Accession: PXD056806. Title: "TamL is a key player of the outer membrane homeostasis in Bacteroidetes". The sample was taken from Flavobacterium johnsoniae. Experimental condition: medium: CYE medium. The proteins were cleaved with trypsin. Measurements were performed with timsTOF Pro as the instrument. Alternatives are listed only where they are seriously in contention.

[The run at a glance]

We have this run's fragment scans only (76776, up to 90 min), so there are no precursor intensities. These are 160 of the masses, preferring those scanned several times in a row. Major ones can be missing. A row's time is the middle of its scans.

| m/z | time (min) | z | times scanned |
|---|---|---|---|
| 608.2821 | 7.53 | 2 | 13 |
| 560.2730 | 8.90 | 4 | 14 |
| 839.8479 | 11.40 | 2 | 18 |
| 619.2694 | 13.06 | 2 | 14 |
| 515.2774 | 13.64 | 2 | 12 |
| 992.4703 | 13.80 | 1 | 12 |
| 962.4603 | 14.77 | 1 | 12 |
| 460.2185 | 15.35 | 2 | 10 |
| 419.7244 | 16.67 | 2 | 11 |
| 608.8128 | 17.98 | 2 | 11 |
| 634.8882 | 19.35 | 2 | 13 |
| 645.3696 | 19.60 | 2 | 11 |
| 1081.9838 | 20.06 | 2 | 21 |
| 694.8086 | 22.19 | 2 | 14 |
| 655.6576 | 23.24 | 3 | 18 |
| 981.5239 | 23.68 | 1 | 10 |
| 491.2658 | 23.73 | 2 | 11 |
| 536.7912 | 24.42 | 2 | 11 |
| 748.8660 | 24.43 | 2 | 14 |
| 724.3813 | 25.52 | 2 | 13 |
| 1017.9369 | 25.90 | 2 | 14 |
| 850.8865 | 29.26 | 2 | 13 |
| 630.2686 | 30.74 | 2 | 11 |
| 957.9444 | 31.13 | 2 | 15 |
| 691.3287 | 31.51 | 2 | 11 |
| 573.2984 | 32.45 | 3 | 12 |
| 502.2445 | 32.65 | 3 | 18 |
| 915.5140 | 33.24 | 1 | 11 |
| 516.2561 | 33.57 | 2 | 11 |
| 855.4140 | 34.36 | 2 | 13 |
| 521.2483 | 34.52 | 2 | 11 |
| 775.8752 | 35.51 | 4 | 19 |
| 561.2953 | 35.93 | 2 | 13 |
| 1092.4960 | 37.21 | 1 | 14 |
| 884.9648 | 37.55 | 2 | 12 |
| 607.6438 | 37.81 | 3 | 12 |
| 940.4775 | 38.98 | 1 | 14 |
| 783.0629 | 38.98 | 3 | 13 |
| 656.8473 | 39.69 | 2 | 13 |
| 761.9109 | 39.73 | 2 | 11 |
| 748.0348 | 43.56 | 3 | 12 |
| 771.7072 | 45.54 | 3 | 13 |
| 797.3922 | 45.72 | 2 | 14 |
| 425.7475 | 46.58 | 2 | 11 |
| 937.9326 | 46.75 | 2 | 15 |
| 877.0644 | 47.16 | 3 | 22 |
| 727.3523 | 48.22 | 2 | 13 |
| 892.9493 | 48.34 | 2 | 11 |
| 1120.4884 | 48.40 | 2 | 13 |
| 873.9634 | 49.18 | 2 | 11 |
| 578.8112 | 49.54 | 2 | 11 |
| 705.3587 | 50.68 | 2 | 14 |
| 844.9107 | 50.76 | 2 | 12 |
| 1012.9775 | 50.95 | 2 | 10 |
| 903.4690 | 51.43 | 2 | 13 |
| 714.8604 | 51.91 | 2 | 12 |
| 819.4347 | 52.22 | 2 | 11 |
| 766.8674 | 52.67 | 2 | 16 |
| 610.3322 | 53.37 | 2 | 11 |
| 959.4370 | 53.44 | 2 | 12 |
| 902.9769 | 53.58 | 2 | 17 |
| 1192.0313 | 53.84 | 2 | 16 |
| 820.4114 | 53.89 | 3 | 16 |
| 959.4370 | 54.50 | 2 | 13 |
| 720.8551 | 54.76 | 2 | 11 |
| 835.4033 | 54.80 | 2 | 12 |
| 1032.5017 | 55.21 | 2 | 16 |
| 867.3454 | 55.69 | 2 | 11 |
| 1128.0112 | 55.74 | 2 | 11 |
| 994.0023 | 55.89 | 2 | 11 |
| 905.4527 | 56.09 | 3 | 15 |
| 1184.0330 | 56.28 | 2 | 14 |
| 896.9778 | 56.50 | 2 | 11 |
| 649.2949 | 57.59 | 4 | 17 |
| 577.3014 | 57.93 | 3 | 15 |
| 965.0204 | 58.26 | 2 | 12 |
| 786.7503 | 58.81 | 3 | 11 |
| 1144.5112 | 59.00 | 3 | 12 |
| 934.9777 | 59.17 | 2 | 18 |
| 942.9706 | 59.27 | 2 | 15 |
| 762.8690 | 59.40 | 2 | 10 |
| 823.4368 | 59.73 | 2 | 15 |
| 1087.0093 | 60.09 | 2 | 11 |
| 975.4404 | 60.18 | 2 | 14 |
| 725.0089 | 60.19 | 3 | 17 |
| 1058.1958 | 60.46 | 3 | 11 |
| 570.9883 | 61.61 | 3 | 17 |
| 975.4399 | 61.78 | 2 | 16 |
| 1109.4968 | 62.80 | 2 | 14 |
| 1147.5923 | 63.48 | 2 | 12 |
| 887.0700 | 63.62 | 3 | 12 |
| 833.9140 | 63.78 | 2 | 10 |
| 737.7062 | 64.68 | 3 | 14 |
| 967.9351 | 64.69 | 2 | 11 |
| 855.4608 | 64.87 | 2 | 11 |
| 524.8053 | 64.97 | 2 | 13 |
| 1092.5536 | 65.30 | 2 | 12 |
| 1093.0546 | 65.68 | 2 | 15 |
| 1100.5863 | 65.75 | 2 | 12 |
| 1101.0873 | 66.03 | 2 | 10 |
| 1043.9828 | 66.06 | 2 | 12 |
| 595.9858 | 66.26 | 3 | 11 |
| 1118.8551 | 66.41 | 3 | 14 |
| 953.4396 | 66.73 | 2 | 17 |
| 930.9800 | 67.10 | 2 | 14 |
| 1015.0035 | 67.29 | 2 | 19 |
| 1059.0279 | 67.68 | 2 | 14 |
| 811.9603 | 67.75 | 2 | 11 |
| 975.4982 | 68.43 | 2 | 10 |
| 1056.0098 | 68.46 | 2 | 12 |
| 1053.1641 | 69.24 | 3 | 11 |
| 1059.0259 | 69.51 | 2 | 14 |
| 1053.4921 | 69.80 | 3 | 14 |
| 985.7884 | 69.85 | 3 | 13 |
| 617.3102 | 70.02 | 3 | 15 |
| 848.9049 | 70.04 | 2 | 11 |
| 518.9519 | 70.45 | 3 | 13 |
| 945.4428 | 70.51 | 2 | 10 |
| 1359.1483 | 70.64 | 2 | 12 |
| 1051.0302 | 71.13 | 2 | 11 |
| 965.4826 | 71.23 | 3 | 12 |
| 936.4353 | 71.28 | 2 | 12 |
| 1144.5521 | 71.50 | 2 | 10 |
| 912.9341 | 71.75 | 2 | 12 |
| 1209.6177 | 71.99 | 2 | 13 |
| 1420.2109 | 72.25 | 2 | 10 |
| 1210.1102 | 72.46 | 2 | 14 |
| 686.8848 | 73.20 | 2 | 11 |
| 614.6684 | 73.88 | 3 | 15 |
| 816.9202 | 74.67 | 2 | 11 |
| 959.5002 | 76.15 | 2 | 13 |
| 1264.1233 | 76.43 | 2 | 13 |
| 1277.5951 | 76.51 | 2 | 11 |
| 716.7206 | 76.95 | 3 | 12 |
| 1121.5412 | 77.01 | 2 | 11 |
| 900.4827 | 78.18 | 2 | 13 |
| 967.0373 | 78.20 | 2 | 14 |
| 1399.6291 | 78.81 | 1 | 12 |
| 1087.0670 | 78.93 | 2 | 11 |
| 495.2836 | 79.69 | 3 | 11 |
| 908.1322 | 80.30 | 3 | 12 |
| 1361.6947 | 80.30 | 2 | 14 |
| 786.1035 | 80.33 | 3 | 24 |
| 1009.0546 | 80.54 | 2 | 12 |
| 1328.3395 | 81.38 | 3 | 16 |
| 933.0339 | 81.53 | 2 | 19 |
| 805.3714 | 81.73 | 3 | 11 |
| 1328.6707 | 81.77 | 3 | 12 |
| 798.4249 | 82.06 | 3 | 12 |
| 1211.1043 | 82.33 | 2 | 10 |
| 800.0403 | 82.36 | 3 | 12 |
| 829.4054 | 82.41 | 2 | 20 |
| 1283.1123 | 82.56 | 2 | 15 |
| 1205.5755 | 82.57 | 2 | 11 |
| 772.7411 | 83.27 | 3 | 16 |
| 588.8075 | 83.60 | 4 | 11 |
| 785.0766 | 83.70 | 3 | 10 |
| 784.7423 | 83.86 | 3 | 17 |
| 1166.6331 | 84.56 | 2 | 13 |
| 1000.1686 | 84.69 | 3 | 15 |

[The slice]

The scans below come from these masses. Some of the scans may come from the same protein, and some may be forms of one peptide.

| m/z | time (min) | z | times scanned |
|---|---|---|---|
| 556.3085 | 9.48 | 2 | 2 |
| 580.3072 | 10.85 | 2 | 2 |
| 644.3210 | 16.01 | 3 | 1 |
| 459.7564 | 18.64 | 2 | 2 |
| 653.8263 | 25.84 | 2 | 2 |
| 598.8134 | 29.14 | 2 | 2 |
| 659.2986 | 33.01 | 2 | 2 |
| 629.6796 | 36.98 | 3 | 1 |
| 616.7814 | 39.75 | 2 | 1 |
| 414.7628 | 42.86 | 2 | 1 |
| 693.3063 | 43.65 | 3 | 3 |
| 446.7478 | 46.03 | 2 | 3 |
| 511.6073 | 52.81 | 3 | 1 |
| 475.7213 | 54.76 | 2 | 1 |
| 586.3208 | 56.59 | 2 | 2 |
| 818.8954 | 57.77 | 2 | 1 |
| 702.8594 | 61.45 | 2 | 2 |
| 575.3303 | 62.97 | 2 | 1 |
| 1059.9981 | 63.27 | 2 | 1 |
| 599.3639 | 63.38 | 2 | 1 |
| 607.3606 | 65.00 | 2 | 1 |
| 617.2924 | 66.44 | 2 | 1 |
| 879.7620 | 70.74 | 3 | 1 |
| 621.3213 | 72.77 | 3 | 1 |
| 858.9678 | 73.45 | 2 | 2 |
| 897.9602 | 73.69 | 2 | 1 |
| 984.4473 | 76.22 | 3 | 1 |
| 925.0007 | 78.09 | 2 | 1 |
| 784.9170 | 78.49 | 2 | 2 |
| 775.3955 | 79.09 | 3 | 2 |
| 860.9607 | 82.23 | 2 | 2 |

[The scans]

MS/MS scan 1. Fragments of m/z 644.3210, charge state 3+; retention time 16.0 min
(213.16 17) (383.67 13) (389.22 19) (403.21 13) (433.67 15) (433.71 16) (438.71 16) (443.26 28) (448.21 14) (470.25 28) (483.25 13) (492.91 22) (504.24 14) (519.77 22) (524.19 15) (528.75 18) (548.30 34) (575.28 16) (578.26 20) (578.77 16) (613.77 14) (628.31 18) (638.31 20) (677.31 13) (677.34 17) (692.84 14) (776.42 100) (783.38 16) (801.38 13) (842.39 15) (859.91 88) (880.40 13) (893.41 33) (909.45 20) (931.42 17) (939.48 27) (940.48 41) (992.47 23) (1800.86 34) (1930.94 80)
Proposed sequence: IVEDHNGQVYVESEKGK
Assignment confidence: 90%
Other contenders: none found
From: histidine kinase (Fjoh_3461, A5FE88)
Peak labels: 776.42 (y7) | 859.91 (y15^2) | 1800.86 (y16-17) | 548.30 (y5) | 893.41 (b8) | 470.25 (y8^2) | 443.26 (y4-18) | 939.48 (y8) | 992.47 (b9) | 519.77 (y9^2) | 638.31 (parent-18^3) | 909.45 (y16^2) | 677.34 (y6) | 213.16 (b2) | 575.28 (y10-17^2)

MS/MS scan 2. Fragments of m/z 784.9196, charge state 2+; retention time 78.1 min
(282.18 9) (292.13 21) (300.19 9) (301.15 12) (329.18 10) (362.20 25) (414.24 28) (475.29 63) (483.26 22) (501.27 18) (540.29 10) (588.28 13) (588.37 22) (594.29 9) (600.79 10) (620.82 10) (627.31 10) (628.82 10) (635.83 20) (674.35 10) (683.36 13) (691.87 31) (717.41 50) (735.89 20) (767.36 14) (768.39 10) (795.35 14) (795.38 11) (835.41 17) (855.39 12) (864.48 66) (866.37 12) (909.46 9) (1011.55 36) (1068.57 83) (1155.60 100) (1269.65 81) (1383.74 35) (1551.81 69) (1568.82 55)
Proposed sequence: VSINSGFFEILNTK
Assignment confidence: 99%
Other contenders: none found
From: Uncharacterized protein (Fjoh_0539, A5FMK1)
Peak labels: 1155.60 (y10) | 1068.57 (y9) | 1269.65 (y11) | 864.48 (y7) | 475.29 (y4) | 1568.82 (parent) | 717.41 (y6) | 1011.55 (y8) | 691.87 (y12^2) | 414.24 (b4) | 362.20 (y3) | 483.26 (b5-18) | 588.37 (y5) | 501.27 (b5) | 835.41 (b8-17) | 683.36 (y12-17^2) | 329.18 (int. LNT) | 540.29 (b6-18) | 282.18 (b3-18) | 300.19 (b3)

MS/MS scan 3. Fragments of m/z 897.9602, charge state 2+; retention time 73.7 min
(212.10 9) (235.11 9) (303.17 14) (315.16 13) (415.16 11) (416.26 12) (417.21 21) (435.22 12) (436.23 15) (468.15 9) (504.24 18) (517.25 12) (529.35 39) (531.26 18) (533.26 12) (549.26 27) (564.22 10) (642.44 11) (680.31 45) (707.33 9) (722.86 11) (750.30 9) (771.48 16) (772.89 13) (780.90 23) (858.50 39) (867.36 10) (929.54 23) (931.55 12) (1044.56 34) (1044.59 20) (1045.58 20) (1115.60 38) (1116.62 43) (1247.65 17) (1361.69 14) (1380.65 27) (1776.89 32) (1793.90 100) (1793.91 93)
Proposed sequence: YAVTNMADASELILQR
Assignment confidence: 99%
Other contenders: none found
From: Beta-ketoacyl-[acyl-carrier-protein] synthase III (fabH, A0A1M5TIL7)
Peak labels: 680.31 (b6) | 1116.62 (y10 M+1) | 858.50 (y7) | 529.35 (y4) | 1115.60 (y10) | 1044.56 (y9) | 549.26 (b5) | 929.54 (y8) | 780.90 (y14^2) | 417.21 (b4-18) | 531.26 (b5-18) | 771.48 (y6) | 315.16 (int. VTN) | 416.26 (y3) | 435.22 (b4) | 722.86 (y13-17^2) | 235.11 (b2)

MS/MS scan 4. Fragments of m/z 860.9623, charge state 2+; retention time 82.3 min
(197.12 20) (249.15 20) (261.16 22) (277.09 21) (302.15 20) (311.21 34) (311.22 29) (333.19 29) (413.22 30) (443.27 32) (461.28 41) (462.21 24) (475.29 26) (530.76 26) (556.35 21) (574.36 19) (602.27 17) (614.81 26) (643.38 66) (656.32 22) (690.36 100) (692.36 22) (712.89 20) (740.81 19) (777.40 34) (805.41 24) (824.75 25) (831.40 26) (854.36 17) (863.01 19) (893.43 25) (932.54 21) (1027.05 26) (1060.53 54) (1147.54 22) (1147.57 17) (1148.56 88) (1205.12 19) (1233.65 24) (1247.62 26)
Proposed sequence: LTLFVSPWSPPAFMK
Assignment confidence: 90%
Other contenders: none found
From: Candidate beta-glycosidase Glycoside hydrolase family 30 (Fjoh_1563, A5FJM1)
Peak labels: 690.36 (y6) | 643.38 (b6-18) | 1060.53 (y9) | 461.28 (int. TLFV) | 777.40 (y7) | 413.22 (int. PPAF) | 475.29 (b4) | 530.76 (y9^2) | 614.81 (y11-18^2) | 556.35 (b5-18) | 197.12 (b2-18) | 574.36 (b5) | 1147.57 (y10)

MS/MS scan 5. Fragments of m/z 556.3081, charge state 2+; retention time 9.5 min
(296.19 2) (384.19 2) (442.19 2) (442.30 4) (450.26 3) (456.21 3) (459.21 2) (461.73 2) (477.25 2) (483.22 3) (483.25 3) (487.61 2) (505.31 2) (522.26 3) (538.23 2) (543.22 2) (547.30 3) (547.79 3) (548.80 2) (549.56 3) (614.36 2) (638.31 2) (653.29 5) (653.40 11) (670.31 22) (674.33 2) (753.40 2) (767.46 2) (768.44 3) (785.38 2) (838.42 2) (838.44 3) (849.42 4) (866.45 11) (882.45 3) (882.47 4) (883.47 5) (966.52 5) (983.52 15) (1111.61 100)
Proposed sequence: KTDNPNPVVK
Assignment confidence: 99%
Other contenders: none found
From: DUF2911 domain-containing protein (Fjoh_4199, A5FC63)
Peak labels: 1111.61 (parent) | 670.31 (b6) | 983.52 (y9) | 866.45 (b8) | 653.40 (y6) | 653.29 (b6-17) | 442.30 (y4) | 849.42 (b8-17) | 882.47 (y8) | 547.79 (parent-17^2) | 483.25 (b9^2) | 838.44 (a8) | 547.30 (parent-18^2) | 296.19 (int. PVV) | 442.19 (b4-17) | 384.19 (b7^2) | 767.46 (y7) | 459.21 (b4)

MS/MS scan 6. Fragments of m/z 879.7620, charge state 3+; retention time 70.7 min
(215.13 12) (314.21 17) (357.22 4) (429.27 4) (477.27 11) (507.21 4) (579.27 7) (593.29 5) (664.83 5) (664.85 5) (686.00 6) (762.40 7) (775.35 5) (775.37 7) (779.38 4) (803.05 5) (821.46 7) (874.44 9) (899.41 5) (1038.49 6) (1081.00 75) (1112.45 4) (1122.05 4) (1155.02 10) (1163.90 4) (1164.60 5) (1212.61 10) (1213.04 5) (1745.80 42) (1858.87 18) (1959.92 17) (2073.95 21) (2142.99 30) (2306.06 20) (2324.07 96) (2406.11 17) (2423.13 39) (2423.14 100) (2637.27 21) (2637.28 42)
Proposed sequence: TIVYSNTLSSEDYDIDGSLFNKR
Assignment confidence: 90%
Other contenders: none found
From: histidine kinase (Fjoh_3461, A5FE88)
Peak labels: 2423.14 (y21) | 2324.07 (y20) | 1081.00 (y19^2) | 1745.80 (y15) | 2142.99 (y19-18) | 2637.27 (parent) | 2073.95 (b19) | 2306.06 (y20-18) | 1858.87 (y16) | 314.21 (b3) | 2406.11 (y21-17) | 1959.92 (y17) | 477.27 (b4) | 821.46 (y7) | 1164.60 (y10) | 507.21 (int. DYDI)

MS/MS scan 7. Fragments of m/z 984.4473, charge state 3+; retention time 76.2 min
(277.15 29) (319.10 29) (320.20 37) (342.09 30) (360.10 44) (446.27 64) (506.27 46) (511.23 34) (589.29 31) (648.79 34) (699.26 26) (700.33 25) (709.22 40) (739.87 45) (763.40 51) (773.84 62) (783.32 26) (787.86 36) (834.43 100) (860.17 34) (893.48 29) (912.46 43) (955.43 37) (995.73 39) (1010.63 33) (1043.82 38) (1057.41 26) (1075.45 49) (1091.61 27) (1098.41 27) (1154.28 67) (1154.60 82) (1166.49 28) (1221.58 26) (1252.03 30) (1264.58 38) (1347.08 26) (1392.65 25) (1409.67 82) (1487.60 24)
Proposed sequence: ITMNQTESDYLIYDADDEASTEWLK
Assignment confidence: 60%
Other contenders: none found
From: UDP-N-acetylmuramoylalanine--D-glutamate ligase (murD, A5FIY1), if the peptide is right
Peak labels: 834.43 (y7) | 1409.67 (b12) | 446.27 (y3) | 763.40 (y6) | 1264.58 (y11) | 1166.49 (b10-17) | 1392.65 (b12-17)

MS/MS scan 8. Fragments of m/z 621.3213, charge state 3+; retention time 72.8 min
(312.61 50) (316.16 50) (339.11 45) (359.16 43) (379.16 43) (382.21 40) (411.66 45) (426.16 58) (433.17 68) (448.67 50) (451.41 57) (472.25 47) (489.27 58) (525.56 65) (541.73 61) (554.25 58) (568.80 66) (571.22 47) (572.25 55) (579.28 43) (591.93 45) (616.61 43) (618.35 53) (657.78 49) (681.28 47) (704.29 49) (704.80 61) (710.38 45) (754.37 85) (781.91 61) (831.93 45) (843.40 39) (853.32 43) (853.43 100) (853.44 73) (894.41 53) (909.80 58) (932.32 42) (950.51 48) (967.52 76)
Proposed sequence: NAVASPADGLLVYDTDLK
Assignment confidence: 60%
Other contenders: none found
From: Cell wall anchor protein (Fjoh_3297, A5FEQ4), if the peptide is right
Peak labels: 853.43 (y7) | 754.37 (y6) | 710.38 (y13^2)

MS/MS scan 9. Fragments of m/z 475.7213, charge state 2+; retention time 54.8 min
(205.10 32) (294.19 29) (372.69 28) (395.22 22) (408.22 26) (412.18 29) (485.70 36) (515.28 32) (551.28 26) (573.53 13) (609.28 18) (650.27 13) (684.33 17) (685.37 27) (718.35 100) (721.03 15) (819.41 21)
Proposed sequence: MTFYNFK
Assignment confidence: 90%
Other contenders: none found
From: Vacuolar membrane protease (SAMN05444388_10866, A0A1M5RB94)
Peak labels: 718.35 (y5) | 205.10 (a2) | 294.19 (y2) | 408.22 (y3) | 819.41 (y6)

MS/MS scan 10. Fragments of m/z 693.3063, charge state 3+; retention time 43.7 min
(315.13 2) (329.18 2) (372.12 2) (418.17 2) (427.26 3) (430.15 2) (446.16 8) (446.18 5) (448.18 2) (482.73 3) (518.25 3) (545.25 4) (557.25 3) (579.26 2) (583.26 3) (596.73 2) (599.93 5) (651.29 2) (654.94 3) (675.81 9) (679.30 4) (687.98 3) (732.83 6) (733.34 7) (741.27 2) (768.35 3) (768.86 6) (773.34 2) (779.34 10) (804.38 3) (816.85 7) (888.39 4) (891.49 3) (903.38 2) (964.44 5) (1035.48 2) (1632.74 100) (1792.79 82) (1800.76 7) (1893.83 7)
Proposed sequence: GEVC[Carbamidomethyl]PANWEAGKEAMSADR
Assignment confidence: 99%
Other contenders: none found
From: Thioredoxin peroxidase (SAMN05444388_106147, A0A1M5Q1A2)
Peak labels: 1632.74 (y15) | 1792.79 (y16) | 779.34 (y7) | 675.81 (y12^2) | 446.16 (b4) | 732.83 (y13^2) | 964.44 (y9) | 888.39 (y16-17^2) | 518.25 (y10^2) | 482.73 (y9^2) | 768.35 (y14^2) | 579.26 (y5) | 418.17 (a4) | 1035.48 (y10)

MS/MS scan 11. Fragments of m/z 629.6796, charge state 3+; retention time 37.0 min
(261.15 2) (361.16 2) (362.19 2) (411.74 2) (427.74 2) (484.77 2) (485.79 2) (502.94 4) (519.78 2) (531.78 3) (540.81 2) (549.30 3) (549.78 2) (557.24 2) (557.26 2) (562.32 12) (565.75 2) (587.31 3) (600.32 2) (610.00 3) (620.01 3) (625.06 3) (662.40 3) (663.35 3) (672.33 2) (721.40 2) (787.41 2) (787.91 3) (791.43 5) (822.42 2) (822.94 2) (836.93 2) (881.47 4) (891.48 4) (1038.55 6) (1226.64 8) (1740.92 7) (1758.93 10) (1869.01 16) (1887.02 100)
Proposed sequence: KPSPDKPVFTEVGSTVAK
Assignment confidence: 90%
Other contenders: none found
From: Biotin carboxyl carrier protein of acetyl-CoA carboxylase (SAMN05444388_111144, A0A1M5TIH6)
Peak labels: 1887.02 (parent) | 562.32 (y6) | 1758.93 (y17) | 1226.64 (b11) | 1740.92 (b17) | 1038.55 (y10) | 891.48 (y9) | 787.91 (y15^2) | 549.30 (b10^2) | 663.35 (b12^2) | 822.42 (y16-18^2) | 822.94 (y16-17^2) | 519.78 (y10^2)

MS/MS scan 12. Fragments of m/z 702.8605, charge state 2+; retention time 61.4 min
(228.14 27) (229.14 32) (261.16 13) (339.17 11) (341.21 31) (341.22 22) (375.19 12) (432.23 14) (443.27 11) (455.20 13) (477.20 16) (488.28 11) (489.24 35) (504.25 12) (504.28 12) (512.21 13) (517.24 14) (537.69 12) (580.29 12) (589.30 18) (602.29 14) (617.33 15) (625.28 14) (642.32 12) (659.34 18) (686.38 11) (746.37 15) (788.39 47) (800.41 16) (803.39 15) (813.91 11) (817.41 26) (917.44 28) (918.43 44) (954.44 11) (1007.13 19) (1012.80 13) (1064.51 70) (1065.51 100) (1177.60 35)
Proposed sequence: INIFEEAVNNNK
Assignment confidence: 99%
Other contenders: none found
From: Thioredoxin peroxidase (SAMN05444388_106147, A0A1M5Q1A2)
Peak labels: 1064.51 (y9) | 788.39 (y7) | 1177.60 (y10) | 489.24 (y4) | 917.44 (y8) | 228.14 (b2) | 817.41 (b7) | 341.22 (b3) | 589.30 (y10^2) | 617.33 (b5) | 746.37 (b6) | 261.16 (y2) | 504.25 (int. NIFE) | 580.29 (y10-18^2) | 375.19 (y3) | 642.32 (y6-17) | 488.28 (b4)

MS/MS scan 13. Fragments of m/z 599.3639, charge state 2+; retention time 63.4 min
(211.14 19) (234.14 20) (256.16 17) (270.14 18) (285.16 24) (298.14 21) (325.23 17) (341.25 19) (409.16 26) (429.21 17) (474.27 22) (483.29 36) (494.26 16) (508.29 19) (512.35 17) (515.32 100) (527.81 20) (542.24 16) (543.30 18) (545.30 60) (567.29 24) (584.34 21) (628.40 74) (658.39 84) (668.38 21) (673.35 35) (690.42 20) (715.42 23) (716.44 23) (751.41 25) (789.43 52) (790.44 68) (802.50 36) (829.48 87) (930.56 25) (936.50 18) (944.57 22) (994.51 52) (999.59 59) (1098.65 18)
Proposed sequence: VVGLNSLPIASK
Assignment confidence: 99%
Other contenders: none found
From: Vacuolar membrane protease (SAMN05444388_10866, A0A1M5RB94)
Peak labels: 515.32 (y5) | 829.48 (y8) | 628.40 (y6) | 999.59 (y10) | 483.29 (b5) | 715.42 (y7) | 234.14 (y2) | 1098.65 (y11)
Likely also present: M[Oxidation]GGFMIAEVAR, charge 2, m/z 599.29; its peaks: 409.16 (b4) | 545.30 (y5) | 658.39 (y6) | 789.43 (y7)

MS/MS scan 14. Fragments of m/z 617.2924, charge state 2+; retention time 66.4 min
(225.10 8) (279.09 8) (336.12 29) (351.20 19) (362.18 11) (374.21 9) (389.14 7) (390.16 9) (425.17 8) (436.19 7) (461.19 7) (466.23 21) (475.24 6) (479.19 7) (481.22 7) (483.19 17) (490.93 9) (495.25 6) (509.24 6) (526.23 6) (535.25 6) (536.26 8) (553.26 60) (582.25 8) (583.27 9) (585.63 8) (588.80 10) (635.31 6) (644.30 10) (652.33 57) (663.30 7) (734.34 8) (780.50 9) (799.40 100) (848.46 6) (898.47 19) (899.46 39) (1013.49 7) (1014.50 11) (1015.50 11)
Proposed sequence: GYDVFVSDFGK
Assignment confidence: 99%
Other contenders: none found
From: UDP-N-acetylmuramoylalanine--D-glutamate ligase (murD, A5FIY1)
Peak labels: 799.40 (y7) | 553.26 (y5) | 652.33 (y6) | 336.12 (b3) | 466.23 (y4) | 351.20 (y3) | 898.47 (y8) | 582.25 (b5) | 1013.49 (y9) | 663.30 (b6-18) | 635.31 (y6-17) | 535.25 (y5-18)

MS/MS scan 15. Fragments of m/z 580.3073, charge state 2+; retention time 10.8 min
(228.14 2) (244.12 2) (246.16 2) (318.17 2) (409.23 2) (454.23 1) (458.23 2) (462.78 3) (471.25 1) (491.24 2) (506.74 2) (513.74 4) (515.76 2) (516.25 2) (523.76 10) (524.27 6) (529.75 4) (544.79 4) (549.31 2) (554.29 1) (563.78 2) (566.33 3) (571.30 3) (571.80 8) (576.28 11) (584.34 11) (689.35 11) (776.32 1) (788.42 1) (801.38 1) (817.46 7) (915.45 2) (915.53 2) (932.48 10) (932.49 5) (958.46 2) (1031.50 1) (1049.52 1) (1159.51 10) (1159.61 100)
Proposed sequence: GGLKDNVSNQK
Assignment confidence: 30%
Other contenders: none found
From: D-alanyl-D-alanine dipeptidase (SAMN05444388_10271, A0A1M5IET4), if the peptide is right
Peak labels: 1159.61 (parent) | 689.35 (y6) | 932.48 (y8) | 571.80 (parent-17^2) | 571.30 (parent-18^2) | 458.23 (y4-18) | 915.45 (y8-17) | 228.14 (b3) | 471.25 (b5) | 454.23 (b5-17)

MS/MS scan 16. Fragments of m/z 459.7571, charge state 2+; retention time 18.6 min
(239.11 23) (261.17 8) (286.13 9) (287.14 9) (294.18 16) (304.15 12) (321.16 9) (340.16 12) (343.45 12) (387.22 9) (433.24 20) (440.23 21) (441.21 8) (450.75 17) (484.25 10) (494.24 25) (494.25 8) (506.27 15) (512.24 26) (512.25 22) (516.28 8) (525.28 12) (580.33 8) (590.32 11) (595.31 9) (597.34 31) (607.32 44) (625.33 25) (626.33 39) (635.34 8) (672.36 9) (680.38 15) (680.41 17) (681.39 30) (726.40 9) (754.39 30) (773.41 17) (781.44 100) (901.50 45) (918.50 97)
Proposed sequence: HTTTALFK
Assignment confidence: 99%
Other contenders: none found
From: Uncharacterized protein (Fjoh_0539, A5FMK1)
Peak labels: 781.44 (y7) | 607.32 (b6-18) | 597.34 (a6) | 754.39 (b7-18) | 494.24 (b5-18) | 625.33 (b6) | 512.25 (b5) | 433.24 (int. TALF) | 450.75 (parent-18^2) | 680.41 (y6) | 294.18 (y2) | 340.16 (b3) | 484.25 (a5) | 441.21 (b4)

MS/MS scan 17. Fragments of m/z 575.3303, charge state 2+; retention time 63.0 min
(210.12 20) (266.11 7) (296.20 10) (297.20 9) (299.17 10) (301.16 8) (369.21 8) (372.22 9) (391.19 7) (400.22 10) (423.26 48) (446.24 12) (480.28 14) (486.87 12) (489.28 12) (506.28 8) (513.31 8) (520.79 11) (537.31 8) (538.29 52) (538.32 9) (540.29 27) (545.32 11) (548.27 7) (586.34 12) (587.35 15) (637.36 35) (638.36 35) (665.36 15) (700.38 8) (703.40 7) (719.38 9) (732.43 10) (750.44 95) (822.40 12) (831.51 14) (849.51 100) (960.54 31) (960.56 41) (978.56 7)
Proposed sequence: TAQVLVDYLK
Assignment confidence: 99%
Other contenders: none found
From: Glutathione hydrolase proenzyme (Fjoh_4506, A5FBB1)
Peak labels: 849.51 (y7) | 750.44 (y6) | 538.29 (y4) | 423.26 (y3) | 637.36 (y5) | 960.54 (y8-17) | 831.51 (y7-18) | 480.28 (y8-18^2) | 489.28 (y8^2) | 400.22 (b4) | 732.43 (y6-18) | 301.16 (b3) | 513.31 (b5)

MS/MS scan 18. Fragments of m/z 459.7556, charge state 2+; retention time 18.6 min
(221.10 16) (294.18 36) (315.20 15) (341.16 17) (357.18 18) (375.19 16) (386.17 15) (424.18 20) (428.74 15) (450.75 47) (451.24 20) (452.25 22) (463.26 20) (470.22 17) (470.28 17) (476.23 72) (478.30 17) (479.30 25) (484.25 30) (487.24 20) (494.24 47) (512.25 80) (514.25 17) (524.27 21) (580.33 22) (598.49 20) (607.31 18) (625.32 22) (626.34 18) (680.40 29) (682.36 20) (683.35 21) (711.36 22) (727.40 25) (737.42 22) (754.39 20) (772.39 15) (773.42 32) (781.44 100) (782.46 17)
The same precursor as scan 16 and at about the same time. The peaks in common include scan 16's b5, b6, y2, y6 and y7.
Proposed sequence: HTTTALFK
Assignment confidence: 99%
Other contenders: none found
From: Uncharacterized protein (Fjoh_0539, A5FMK1)
Peak labels: 781.44 (y7) | 512.25 (b5) | 450.75 (parent-18^2) | 494.24 (b5-18) | 294.18 (y2) | 484.25 (a5) | 680.40 (y6) | 625.32 (b6) | 451.24 (parent-17^2) | 754.39 (b7-18) | 607.31 (b6-18) | 478.30 (y4) | 375.19 (int. TTTA) | 221.10 (b2-18) | 772.39 (b7)

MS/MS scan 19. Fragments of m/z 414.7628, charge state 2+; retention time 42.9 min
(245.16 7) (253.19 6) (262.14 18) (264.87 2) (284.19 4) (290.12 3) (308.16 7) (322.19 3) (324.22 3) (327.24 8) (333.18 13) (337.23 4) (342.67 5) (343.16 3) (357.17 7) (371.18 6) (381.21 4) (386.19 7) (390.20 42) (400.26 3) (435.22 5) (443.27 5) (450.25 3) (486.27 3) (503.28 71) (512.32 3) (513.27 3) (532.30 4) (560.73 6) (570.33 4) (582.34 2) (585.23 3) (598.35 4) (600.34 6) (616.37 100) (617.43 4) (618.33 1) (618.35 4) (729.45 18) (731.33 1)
Proposed sequence: VLLIGADK
Assignment confidence: 99%
Other contenders: none found
From: Beta-ketoacyl-[acyl-carrier-protein] synthase III (fabH, A0A1M5TIL7)
Peak labels: 616.37 (y6) | 503.28 (y5) | 390.20 (y4) | 729.45 (y7) | 262.14 (y2) | 333.18 (y3) | 357.17 (int. IGAD) | 598.35 (y6-18) | 284.19 (int. LIG)

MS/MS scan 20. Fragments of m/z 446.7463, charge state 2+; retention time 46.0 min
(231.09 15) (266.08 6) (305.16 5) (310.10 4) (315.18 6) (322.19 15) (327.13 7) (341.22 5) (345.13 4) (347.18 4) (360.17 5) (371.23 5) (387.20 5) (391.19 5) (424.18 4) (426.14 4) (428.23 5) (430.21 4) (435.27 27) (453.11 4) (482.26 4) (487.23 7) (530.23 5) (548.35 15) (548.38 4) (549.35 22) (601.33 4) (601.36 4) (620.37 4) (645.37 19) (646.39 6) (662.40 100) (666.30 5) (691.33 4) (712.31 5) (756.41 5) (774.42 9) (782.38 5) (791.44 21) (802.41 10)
Proposed sequence: TENLIFR
Assignment confidence: 99%
Other contenders: none found
From: Cell wall anchor protein (Fjoh_3297, A5FEQ4)
Peak labels: 662.40 (y5) | 435.27 (y3) | 791.44 (y6) | 645.37 (y5-17) | 231.09 (b2) | 548.35 (y4) | 322.19 (y2) | 774.42 (y6-17) | 327.13 (b3-18) | 305.16 (y2-17) | 341.22 (int. NLI) | 345.13 (b3)

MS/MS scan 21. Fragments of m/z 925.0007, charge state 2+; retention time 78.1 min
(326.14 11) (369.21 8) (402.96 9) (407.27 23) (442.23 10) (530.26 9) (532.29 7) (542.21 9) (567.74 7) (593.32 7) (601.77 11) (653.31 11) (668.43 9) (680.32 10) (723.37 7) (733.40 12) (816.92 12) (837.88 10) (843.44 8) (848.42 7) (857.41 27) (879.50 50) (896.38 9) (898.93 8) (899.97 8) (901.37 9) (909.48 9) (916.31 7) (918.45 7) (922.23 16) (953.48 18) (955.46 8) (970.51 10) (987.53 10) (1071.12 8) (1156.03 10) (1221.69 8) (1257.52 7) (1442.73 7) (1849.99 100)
Proposed sequence: TVVSNQNNLPDFLFIK
Assignment confidence: 60%
Other contenders: none found
From: Two component transcriptional regulator, LytTR family (SAMN05444388_10696, A0A1M7CAH9), if the peptide is right
Peak labels: 879.50 (y7) | 857.41 (b8) | 407.27 (y3) | 953.48 (b9-17) | 970.51 (b9) | 369.21 (b4-18) | 723.37 (y12-17^2) | 1442.73 (b13)

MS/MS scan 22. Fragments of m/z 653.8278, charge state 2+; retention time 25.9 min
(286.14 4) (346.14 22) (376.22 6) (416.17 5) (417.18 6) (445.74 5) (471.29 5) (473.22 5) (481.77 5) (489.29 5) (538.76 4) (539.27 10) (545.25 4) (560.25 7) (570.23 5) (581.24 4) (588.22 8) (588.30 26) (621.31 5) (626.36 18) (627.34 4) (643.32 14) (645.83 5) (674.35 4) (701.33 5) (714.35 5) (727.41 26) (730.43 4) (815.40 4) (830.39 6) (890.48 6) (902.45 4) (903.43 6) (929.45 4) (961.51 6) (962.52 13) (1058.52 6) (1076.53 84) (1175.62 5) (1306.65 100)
Proposed sequence: MVDAYTHIQTK
Assignment confidence: 99%
Other contenders: none found
From: Thioredoxin peroxidase (SAMN05444388_106147, A0A1M5Q1A2)
Peak labels: 1306.65 (parent) | 1076.53 (y9) | 588.30 (y10^2) | 727.41 (y6) | 346.14 (b3) | 626.36 (y5) | 890.48 (y7) | 417.18 (b4) | 961.51 (y8) | 376.22 (y3) | 1058.52 (y9-18) | 1175.62 (y10) | 445.74 (y7^2) | 473.22 (int. AYTH) | 471.29 (y4-18) | 286.14 (int. VDA) | 538.76 (y9^2)

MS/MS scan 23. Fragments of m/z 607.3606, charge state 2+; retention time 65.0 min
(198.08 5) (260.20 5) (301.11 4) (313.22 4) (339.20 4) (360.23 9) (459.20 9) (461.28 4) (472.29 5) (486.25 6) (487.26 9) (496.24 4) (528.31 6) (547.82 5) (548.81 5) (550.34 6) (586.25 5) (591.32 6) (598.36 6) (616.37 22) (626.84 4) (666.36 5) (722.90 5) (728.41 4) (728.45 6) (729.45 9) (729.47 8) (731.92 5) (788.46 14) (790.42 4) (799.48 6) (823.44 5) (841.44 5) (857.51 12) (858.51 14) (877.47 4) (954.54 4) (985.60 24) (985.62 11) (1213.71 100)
Proposed sequence: DLKEIQNLIK
Assignment confidence: 99%
Other contenders: none found
From: Biotin carboxyl carrier protein of acetyl-CoA carboxylase (SAMN05444388_111144, A0A1M5TIH6)
Peak labels: 1213.71 (parent) | 985.60 (y8) | 857.51 (y7) | 598.36 (parent-18^2) | 486.25 (b4) | 260.20 (y2) | 841.44 (b7) | 823.44 (b7-18) | 954.54 (b8) | 339.20 (b3-18)

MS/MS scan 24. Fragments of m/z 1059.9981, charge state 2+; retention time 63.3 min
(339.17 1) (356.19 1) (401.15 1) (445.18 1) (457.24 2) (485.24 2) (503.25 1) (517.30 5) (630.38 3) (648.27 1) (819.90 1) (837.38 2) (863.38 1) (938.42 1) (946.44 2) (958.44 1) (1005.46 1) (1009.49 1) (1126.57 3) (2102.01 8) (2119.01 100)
Proposed sequence: INQEEFTMETEHIALEGK
Assignment confidence: 90%
Other contenders: none found
From: UDP-N-acetylmuramoylalanine--D-glutamate ligase (murD, A5FIY1)
Peak labels: 2119.01 (parent) | 517.30 (y5) | 1126.57 (y10) | 630.38 (y6) | 946.44 (y16^2) | 485.24 (b4) | 837.38 (b14^2) | 457.24 (a4) | 339.17 (b3-17) | 958.44 (b16^2) | 356.19 (b3)

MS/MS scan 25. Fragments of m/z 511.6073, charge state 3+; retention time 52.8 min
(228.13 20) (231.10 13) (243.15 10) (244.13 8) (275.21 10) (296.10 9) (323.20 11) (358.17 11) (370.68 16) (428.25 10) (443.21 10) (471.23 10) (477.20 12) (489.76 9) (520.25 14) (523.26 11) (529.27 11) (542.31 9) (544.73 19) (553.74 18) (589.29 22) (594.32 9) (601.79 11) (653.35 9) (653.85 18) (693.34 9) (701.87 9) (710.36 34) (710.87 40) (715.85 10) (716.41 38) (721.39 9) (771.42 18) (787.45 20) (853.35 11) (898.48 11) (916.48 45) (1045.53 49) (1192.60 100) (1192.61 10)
Compared with scan 12, this peptide measures about 128.09 Da heavier. The peaks in common include that scan's b2. Shifted by that mass, divided by the ion's charge: that scan's y8 to 1045.53 (y9 here), y9 to 1192.60 (y10 here), y10^2 to 653.35 (y11^2 here).
Proposed sequence: INIFEEAVNNNKK
Assignment confidence: 99%
Other contenders: none found
From: Thioredoxin peroxidase (SAMN05444388_106147, A0A1M5Q1A2)
Peak labels: 1192.60 (y10) | 1045.53 (y9) | 916.48 (b8) | 710.87 (y12^2 M+1) | 716.41 (y6) | 710.36 (y12^2) | 787.45 (y7) | 228.13 (b2) | 477.20 (int. FEEA) | 323.20 (b3-18) | 523.26 (y9^2) | 898.48 (b8-18) | 243.15 (int. NK) | 471.23 (int. NNNK) | 275.21 (y2) | 653.35 (y11^2)

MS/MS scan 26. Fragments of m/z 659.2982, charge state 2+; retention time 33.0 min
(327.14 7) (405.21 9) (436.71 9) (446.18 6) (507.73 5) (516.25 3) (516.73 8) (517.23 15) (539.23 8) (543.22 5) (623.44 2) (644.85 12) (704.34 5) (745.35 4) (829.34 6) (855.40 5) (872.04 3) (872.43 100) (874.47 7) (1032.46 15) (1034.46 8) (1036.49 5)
Proposed sequence: GEVC[Carbamidomethyl]PANWEAGK
Assignment confidence: 90%
Other contenders: none found
From: Thioredoxin peroxidase (SAMN05444388_106147, A0A1M5Q1A2)
Peak labels: 872.43 (y8) | 1032.46 (y9) | 436.71 (y8^2) | 516.73 (y9^2) | 446.18 (b4) | 543.22 (b5) | 855.40 (y8-17) | 507.73 (y9-18^2) | 704.34 (y6)

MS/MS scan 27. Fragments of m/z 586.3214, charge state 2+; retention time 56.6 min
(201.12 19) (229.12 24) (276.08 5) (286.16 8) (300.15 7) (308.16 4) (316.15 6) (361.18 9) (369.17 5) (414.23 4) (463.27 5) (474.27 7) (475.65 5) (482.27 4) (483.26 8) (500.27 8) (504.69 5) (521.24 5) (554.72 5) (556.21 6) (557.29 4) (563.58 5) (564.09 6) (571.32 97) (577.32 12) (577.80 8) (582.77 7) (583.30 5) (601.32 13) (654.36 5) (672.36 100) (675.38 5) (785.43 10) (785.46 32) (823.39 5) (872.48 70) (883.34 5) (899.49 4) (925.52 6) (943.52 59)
Proposed sequence: DIASLTPIEGR
Assignment confidence: 99%
Other contenders: none found
From: histidine kinase (Fjoh_3461, A5FE88)
Peak labels: 672.36 (y6) | 571.32 (y5) | 872.48 (y8) | 943.52 (y9) | 785.46 (y7) | 229.12 (b2) | 201.12 (a2) | 601.32 (b6) | 577.32 (parent-18^2) | 361.18 (y3) | 500.27 (b5) | 577.80 (parent-17^2) | 286.16 (y5^2) | 474.27 (y4) | 300.15 (b3) | 925.52 (y9-18) | 583.30 (b6-18) | 369.17 (b4-18) | 654.36 (y6-18) | 482.27 (b5-18)

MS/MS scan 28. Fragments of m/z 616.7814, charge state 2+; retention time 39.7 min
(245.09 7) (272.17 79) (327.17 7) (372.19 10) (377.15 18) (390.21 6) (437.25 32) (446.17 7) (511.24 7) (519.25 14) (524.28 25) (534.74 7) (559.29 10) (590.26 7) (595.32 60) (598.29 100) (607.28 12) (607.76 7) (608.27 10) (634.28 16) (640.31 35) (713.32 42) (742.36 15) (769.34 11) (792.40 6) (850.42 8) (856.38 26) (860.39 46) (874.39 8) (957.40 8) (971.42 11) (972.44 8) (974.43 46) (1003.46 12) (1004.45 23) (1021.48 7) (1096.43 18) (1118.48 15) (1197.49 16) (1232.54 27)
Proposed sequence: LDFSESYSGAR as its M+1 isotope
Assignment confidence: 90%
Other contenders: none found
From: Uncharacterized protein (Fjoh_0539, A5FMK1)
Peak labels: 640.31 (y6) | 856.38 (y8) | 1118.48 (y10) | 607.28 (parent-18^2) | 1003.46 (y9) | 769.34 (y7) | 608.27 (parent-17^2 M+1) | 607.76 (parent-17^2) | 390.21 (y4)

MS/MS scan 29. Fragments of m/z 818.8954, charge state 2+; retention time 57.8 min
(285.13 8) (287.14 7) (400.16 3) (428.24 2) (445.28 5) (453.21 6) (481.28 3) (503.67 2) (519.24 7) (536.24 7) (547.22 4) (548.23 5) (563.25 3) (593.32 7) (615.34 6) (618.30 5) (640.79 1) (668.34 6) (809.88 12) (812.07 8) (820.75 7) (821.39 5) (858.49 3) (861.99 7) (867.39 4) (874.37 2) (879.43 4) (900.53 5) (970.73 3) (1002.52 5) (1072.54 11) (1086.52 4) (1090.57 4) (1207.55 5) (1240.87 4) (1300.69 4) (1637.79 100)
Proposed sequence: HFDFVC[Carbamidomethyl]EGVTQGIK
Assignment confidence: 90%
Other contenders: none found
From: 6,7-dimethyl-8-ribityllumazine synthase (ribH, A5FNH3)
Peak labels: 809.88 (parent-18^2) | 1072.54 (y10-18) | 285.13 (b2) | 519.24 (a4) | 445.28 (y4) | 547.22 (b4) | 1090.57 (y10) | 400.16 (b3) | 428.24 (y4-17)

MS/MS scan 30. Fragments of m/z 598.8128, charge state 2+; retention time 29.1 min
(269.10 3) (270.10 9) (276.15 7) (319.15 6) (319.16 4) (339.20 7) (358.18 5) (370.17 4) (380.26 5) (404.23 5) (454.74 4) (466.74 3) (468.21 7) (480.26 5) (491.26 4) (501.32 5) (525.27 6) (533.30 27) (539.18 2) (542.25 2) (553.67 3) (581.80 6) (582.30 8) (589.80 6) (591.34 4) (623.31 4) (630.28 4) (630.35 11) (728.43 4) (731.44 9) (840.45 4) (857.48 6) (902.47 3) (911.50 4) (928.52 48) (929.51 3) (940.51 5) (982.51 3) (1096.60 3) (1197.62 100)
Proposed sequence: MHAQVENVLR
Assignment confidence: 99%
Other contenders: none found
From: histidine kinase (Fjoh_3461, A5FE88)
Peak labels: 928.52 (y8) | 533.30 (y9^2) | 630.35 (y5) | 468.21 (b4) | 857.48 (y7) | 589.80 (parent-18^2) | 501.32 (y4) | 840.45 (y7-17) | 911.50 (y8-17) | 269.10 (b2)

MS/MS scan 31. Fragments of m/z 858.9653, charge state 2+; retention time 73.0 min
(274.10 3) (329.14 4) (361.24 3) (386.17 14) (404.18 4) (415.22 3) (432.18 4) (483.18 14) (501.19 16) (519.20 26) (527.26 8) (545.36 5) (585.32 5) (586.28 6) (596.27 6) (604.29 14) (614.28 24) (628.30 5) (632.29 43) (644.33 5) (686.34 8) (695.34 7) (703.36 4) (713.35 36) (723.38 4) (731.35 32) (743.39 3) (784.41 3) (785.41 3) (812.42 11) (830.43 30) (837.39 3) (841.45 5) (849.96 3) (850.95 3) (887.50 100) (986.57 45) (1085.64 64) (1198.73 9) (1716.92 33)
Proposed sequence: SGTTGDIVVPNMAITIK
Assignment confidence: 90%
Other contenders: none found
From: Cell wall anchor protein (Fjoh_3297, A5FEQ4)
Peak labels: 887.50 (y8) | 1085.64 (y10) | 986.57 (y9) | 632.29 (b7) | 713.35 (b8-18) | 1716.92 (parent) | 731.35 (b8) | 830.43 (b9) | 519.20 (b6) | 614.28 (b7-18) | 501.19 (b6-18) | 604.29 (a7) | 386.17 (b5-18) | 812.42 (b9-18) | 1198.73 (y11) | 527.26 (int. PNMAI) | 545.36 (y5) | 329.14 (b4-18) | 404.18 (b5) | 703.36 (a8) | 849.96 (parent-18^2) | 361.24 (y3)

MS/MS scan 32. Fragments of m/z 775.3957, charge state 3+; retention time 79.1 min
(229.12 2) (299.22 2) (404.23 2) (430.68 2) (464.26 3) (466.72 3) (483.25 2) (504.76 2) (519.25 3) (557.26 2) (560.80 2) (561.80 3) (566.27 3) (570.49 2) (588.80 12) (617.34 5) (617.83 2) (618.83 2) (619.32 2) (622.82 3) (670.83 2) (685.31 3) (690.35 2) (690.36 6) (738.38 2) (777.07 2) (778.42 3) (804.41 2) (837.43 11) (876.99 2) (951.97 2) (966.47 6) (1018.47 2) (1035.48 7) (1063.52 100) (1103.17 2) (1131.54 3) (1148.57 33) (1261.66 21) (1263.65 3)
Proposed sequence: DNNDILHGGVLLPEFAQSWAK
Assignment confidence: 99%
Other contenders: none found
From: Candidate beta-glycosidase Glycoside hydrolase family 30 (Fjoh_1563, A5FJM1)
Peak labels: 1063.52 (y9) | 1148.57 (b11) | 1261.66 (b12) | 588.80 (y10^2) | 837.43 (y7) | 1035.48 (b10) | 690.36 (y6) | 966.47 (y8) | 685.31 (b6) | 566.27 (b11-17^2) | 622.82 (b12-17^2) | 1131.54 (b11-17) | 229.12 (int. DI) | 619.32 (y5) | 1018.47 (b10-17) | 404.23 (y3) | 951.97 (b18-18^2) | 876.99 (y16^2)

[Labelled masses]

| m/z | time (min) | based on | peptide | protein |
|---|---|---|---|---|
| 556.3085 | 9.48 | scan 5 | KTDNPNPVVK | DUF2911 domain-containing protein (A5FC63) |
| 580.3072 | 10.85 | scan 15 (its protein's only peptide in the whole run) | GGLKDNVSNQK (only a guess) | D-alanyl-D-alanine dipeptidase (A0A1M5IET4), if the peptide is right (rests on one peptide) |
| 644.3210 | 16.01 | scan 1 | IVEDHNGQVYVESEKGK | histidine kinase (A5FE88) |
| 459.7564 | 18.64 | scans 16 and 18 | HTTTALFK | Uncharacterized protein (A5FMK1) |
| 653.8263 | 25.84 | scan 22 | MVDAYTHIQTK | Thioredoxin peroxidase (A0A1M5Q1A2) |
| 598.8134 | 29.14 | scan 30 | MHAQVENVLR | histidine kinase (A5FE88) |
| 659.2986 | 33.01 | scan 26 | GEVC[Carbamidomethyl]PANWEAGK | Thioredoxin peroxidase (A0A1M5Q1A2) |
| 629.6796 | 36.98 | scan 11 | KPSPDKPVFTEVGSTVAK | Biotin carboxyl carrier protein of acetyl-CoA carboxylase (A0A1M5TIH6) |
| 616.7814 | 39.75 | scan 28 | LDFSESYSGAR as its M+1 isotope | Uncharacterized protein (A5FMK1) |
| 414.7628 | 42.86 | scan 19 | VLLIGADK | fabH |
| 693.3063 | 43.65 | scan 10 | GEVC[Carbamidomethyl]PANWEAGKEAMSADR | Thioredoxin peroxidase (A0A1M5Q1A2) |
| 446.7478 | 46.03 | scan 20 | TENLIFR | Cell wall anchor protein (A5FEQ4) |
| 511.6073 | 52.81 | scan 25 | INIFEEAVNNNKK | Thioredoxin peroxidase (A0A1M5Q1A2) |
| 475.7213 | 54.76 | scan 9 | MTFYNFK | Vacuolar membrane protease (A0A1M5RB94) |
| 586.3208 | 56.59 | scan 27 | DIASLTPIEGR | histidine kinase (A5FE88) |
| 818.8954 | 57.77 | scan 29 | HFDFVC[Carbamidomethyl]EGVTQGIK | ribH |
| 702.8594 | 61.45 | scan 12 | INIFEEAVNNNK | Thioredoxin peroxidase (A0A1M5Q1A2) |
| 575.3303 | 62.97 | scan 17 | TAQVLVDYLK | Glutathione hydrolase proenzyme (A5FBB1) |
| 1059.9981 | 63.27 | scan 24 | INQEEFTMETEHIALEGK | murD |
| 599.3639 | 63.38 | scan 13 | VVGLNSLPIASK | Vacuolar membrane protease (A0A1M5RB94) |
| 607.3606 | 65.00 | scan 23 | DLKEIQNLIK | Biotin carboxyl carrier protein of acetyl-CoA carboxylase (A0A1M5TIH6) |
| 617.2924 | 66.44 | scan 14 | GYDVFVSDFGK | murD |
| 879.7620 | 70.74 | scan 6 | TIVYSNTLSSEDYDIDGSLFNKR | histidine kinase (A5FE88) |
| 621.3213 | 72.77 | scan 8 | NAVASPADGLLVYDTDLK (uncertain) | Cell wall anchor protein (A5FEQ4), if the peptide is right |
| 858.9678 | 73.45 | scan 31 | SGTTGDIVVPNMAITIK | Cell wall anchor protein (A5FEQ4) |
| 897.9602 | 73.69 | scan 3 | YAVTNMADASELILQR | fabH |
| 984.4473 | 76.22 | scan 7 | ITMNQTESDYLIYDADDEASTEWLK (uncertain) | murD, if the peptide is right |
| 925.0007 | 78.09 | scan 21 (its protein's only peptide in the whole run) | TVVSNQNNLPDFLFIK (uncertain) | Two component transcriptional regulator, LytTR family (A0A1M7CAH9), if the peptide is right (rests on one peptide) |
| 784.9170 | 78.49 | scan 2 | VSINSGFFEILNTK | Uncharacterized protein (A5FMK1) |
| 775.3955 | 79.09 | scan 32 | DNNDILHGGVLLPEFAQSWAK | Candidate beta-glycosidase Glycoside hydrolase family 30 (A5FJM1) |
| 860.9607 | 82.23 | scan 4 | LTLFVSPWSPPAFMK | Candidate beta-glycosidase Glycoside hydrolase family 30 (A5FJM1) |

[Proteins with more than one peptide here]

- Scans 1, 6, 27 and 30: 4 peptides of histidine kinase (Fjoh_3461, A5FE88). These scans cover residues 97-119, 178-188, 354-363 and 500-516 of its 528 residues.
- Scans 2, 16, 18 and 28: 3 peptides of Uncharacterized protein (Fjoh_0539, A5FMK1). These scans cover residues 43-56 and 619-637 of its 1143 residues.
- Scans 3 and 19: 2 peptides of Beta-ketoacyl-[acyl-carrier-protein] synthase III (fabH, A0A1M5TIL7). These scans cover residues 138-145 and 227-242 of its 332 residues.
- Scans 4 and 32: 2 peptides of Candidate beta-glycosidase Glycoside hydrolase family 30 (Fjoh_1563, A5FJM1). These scans cover residues 175-210 of its 487 residues.
- Scans 9 and 13: 2 peptides of Vacuolar membrane protease (SAMN05444388_10866, A0A1M5RB94). These scans cover residues 605-616 and 672-678 of its 799 residues.
- Scans 10, 12, 22, 25 and 26: 5 peptides of Thioredoxin peroxidase (SAMN05444388_106147, A0A1M5Q1A2). These scans cover residues 25-37 and 173-202 of its 212 residues.
- Scans 11 and 23: 2 peptides of Biotin carboxyl carrier protein of acetyl-CoA carboxylase (SAMN05444388_111144, A0A1M5TIH6). These scans cover residues 2-11 and 98-115 of its 162 residues.
- Scans 14 and 24: 2 peptides of UDP-N-acetylmuramoylalanine--D-glutamate ligase (murD, A5FIY1). These scans cover residues 23-33 and 255-272 of its 443 residues. Scan 7 may belong here too.
- Scans 20 and 31: 2 peptides of Cell wall anchor protein (Fjoh_3297, A5FEQ4). These scans cover residues 201-207 and 480-496 of its 496 residues. Scan 8 may belong here too.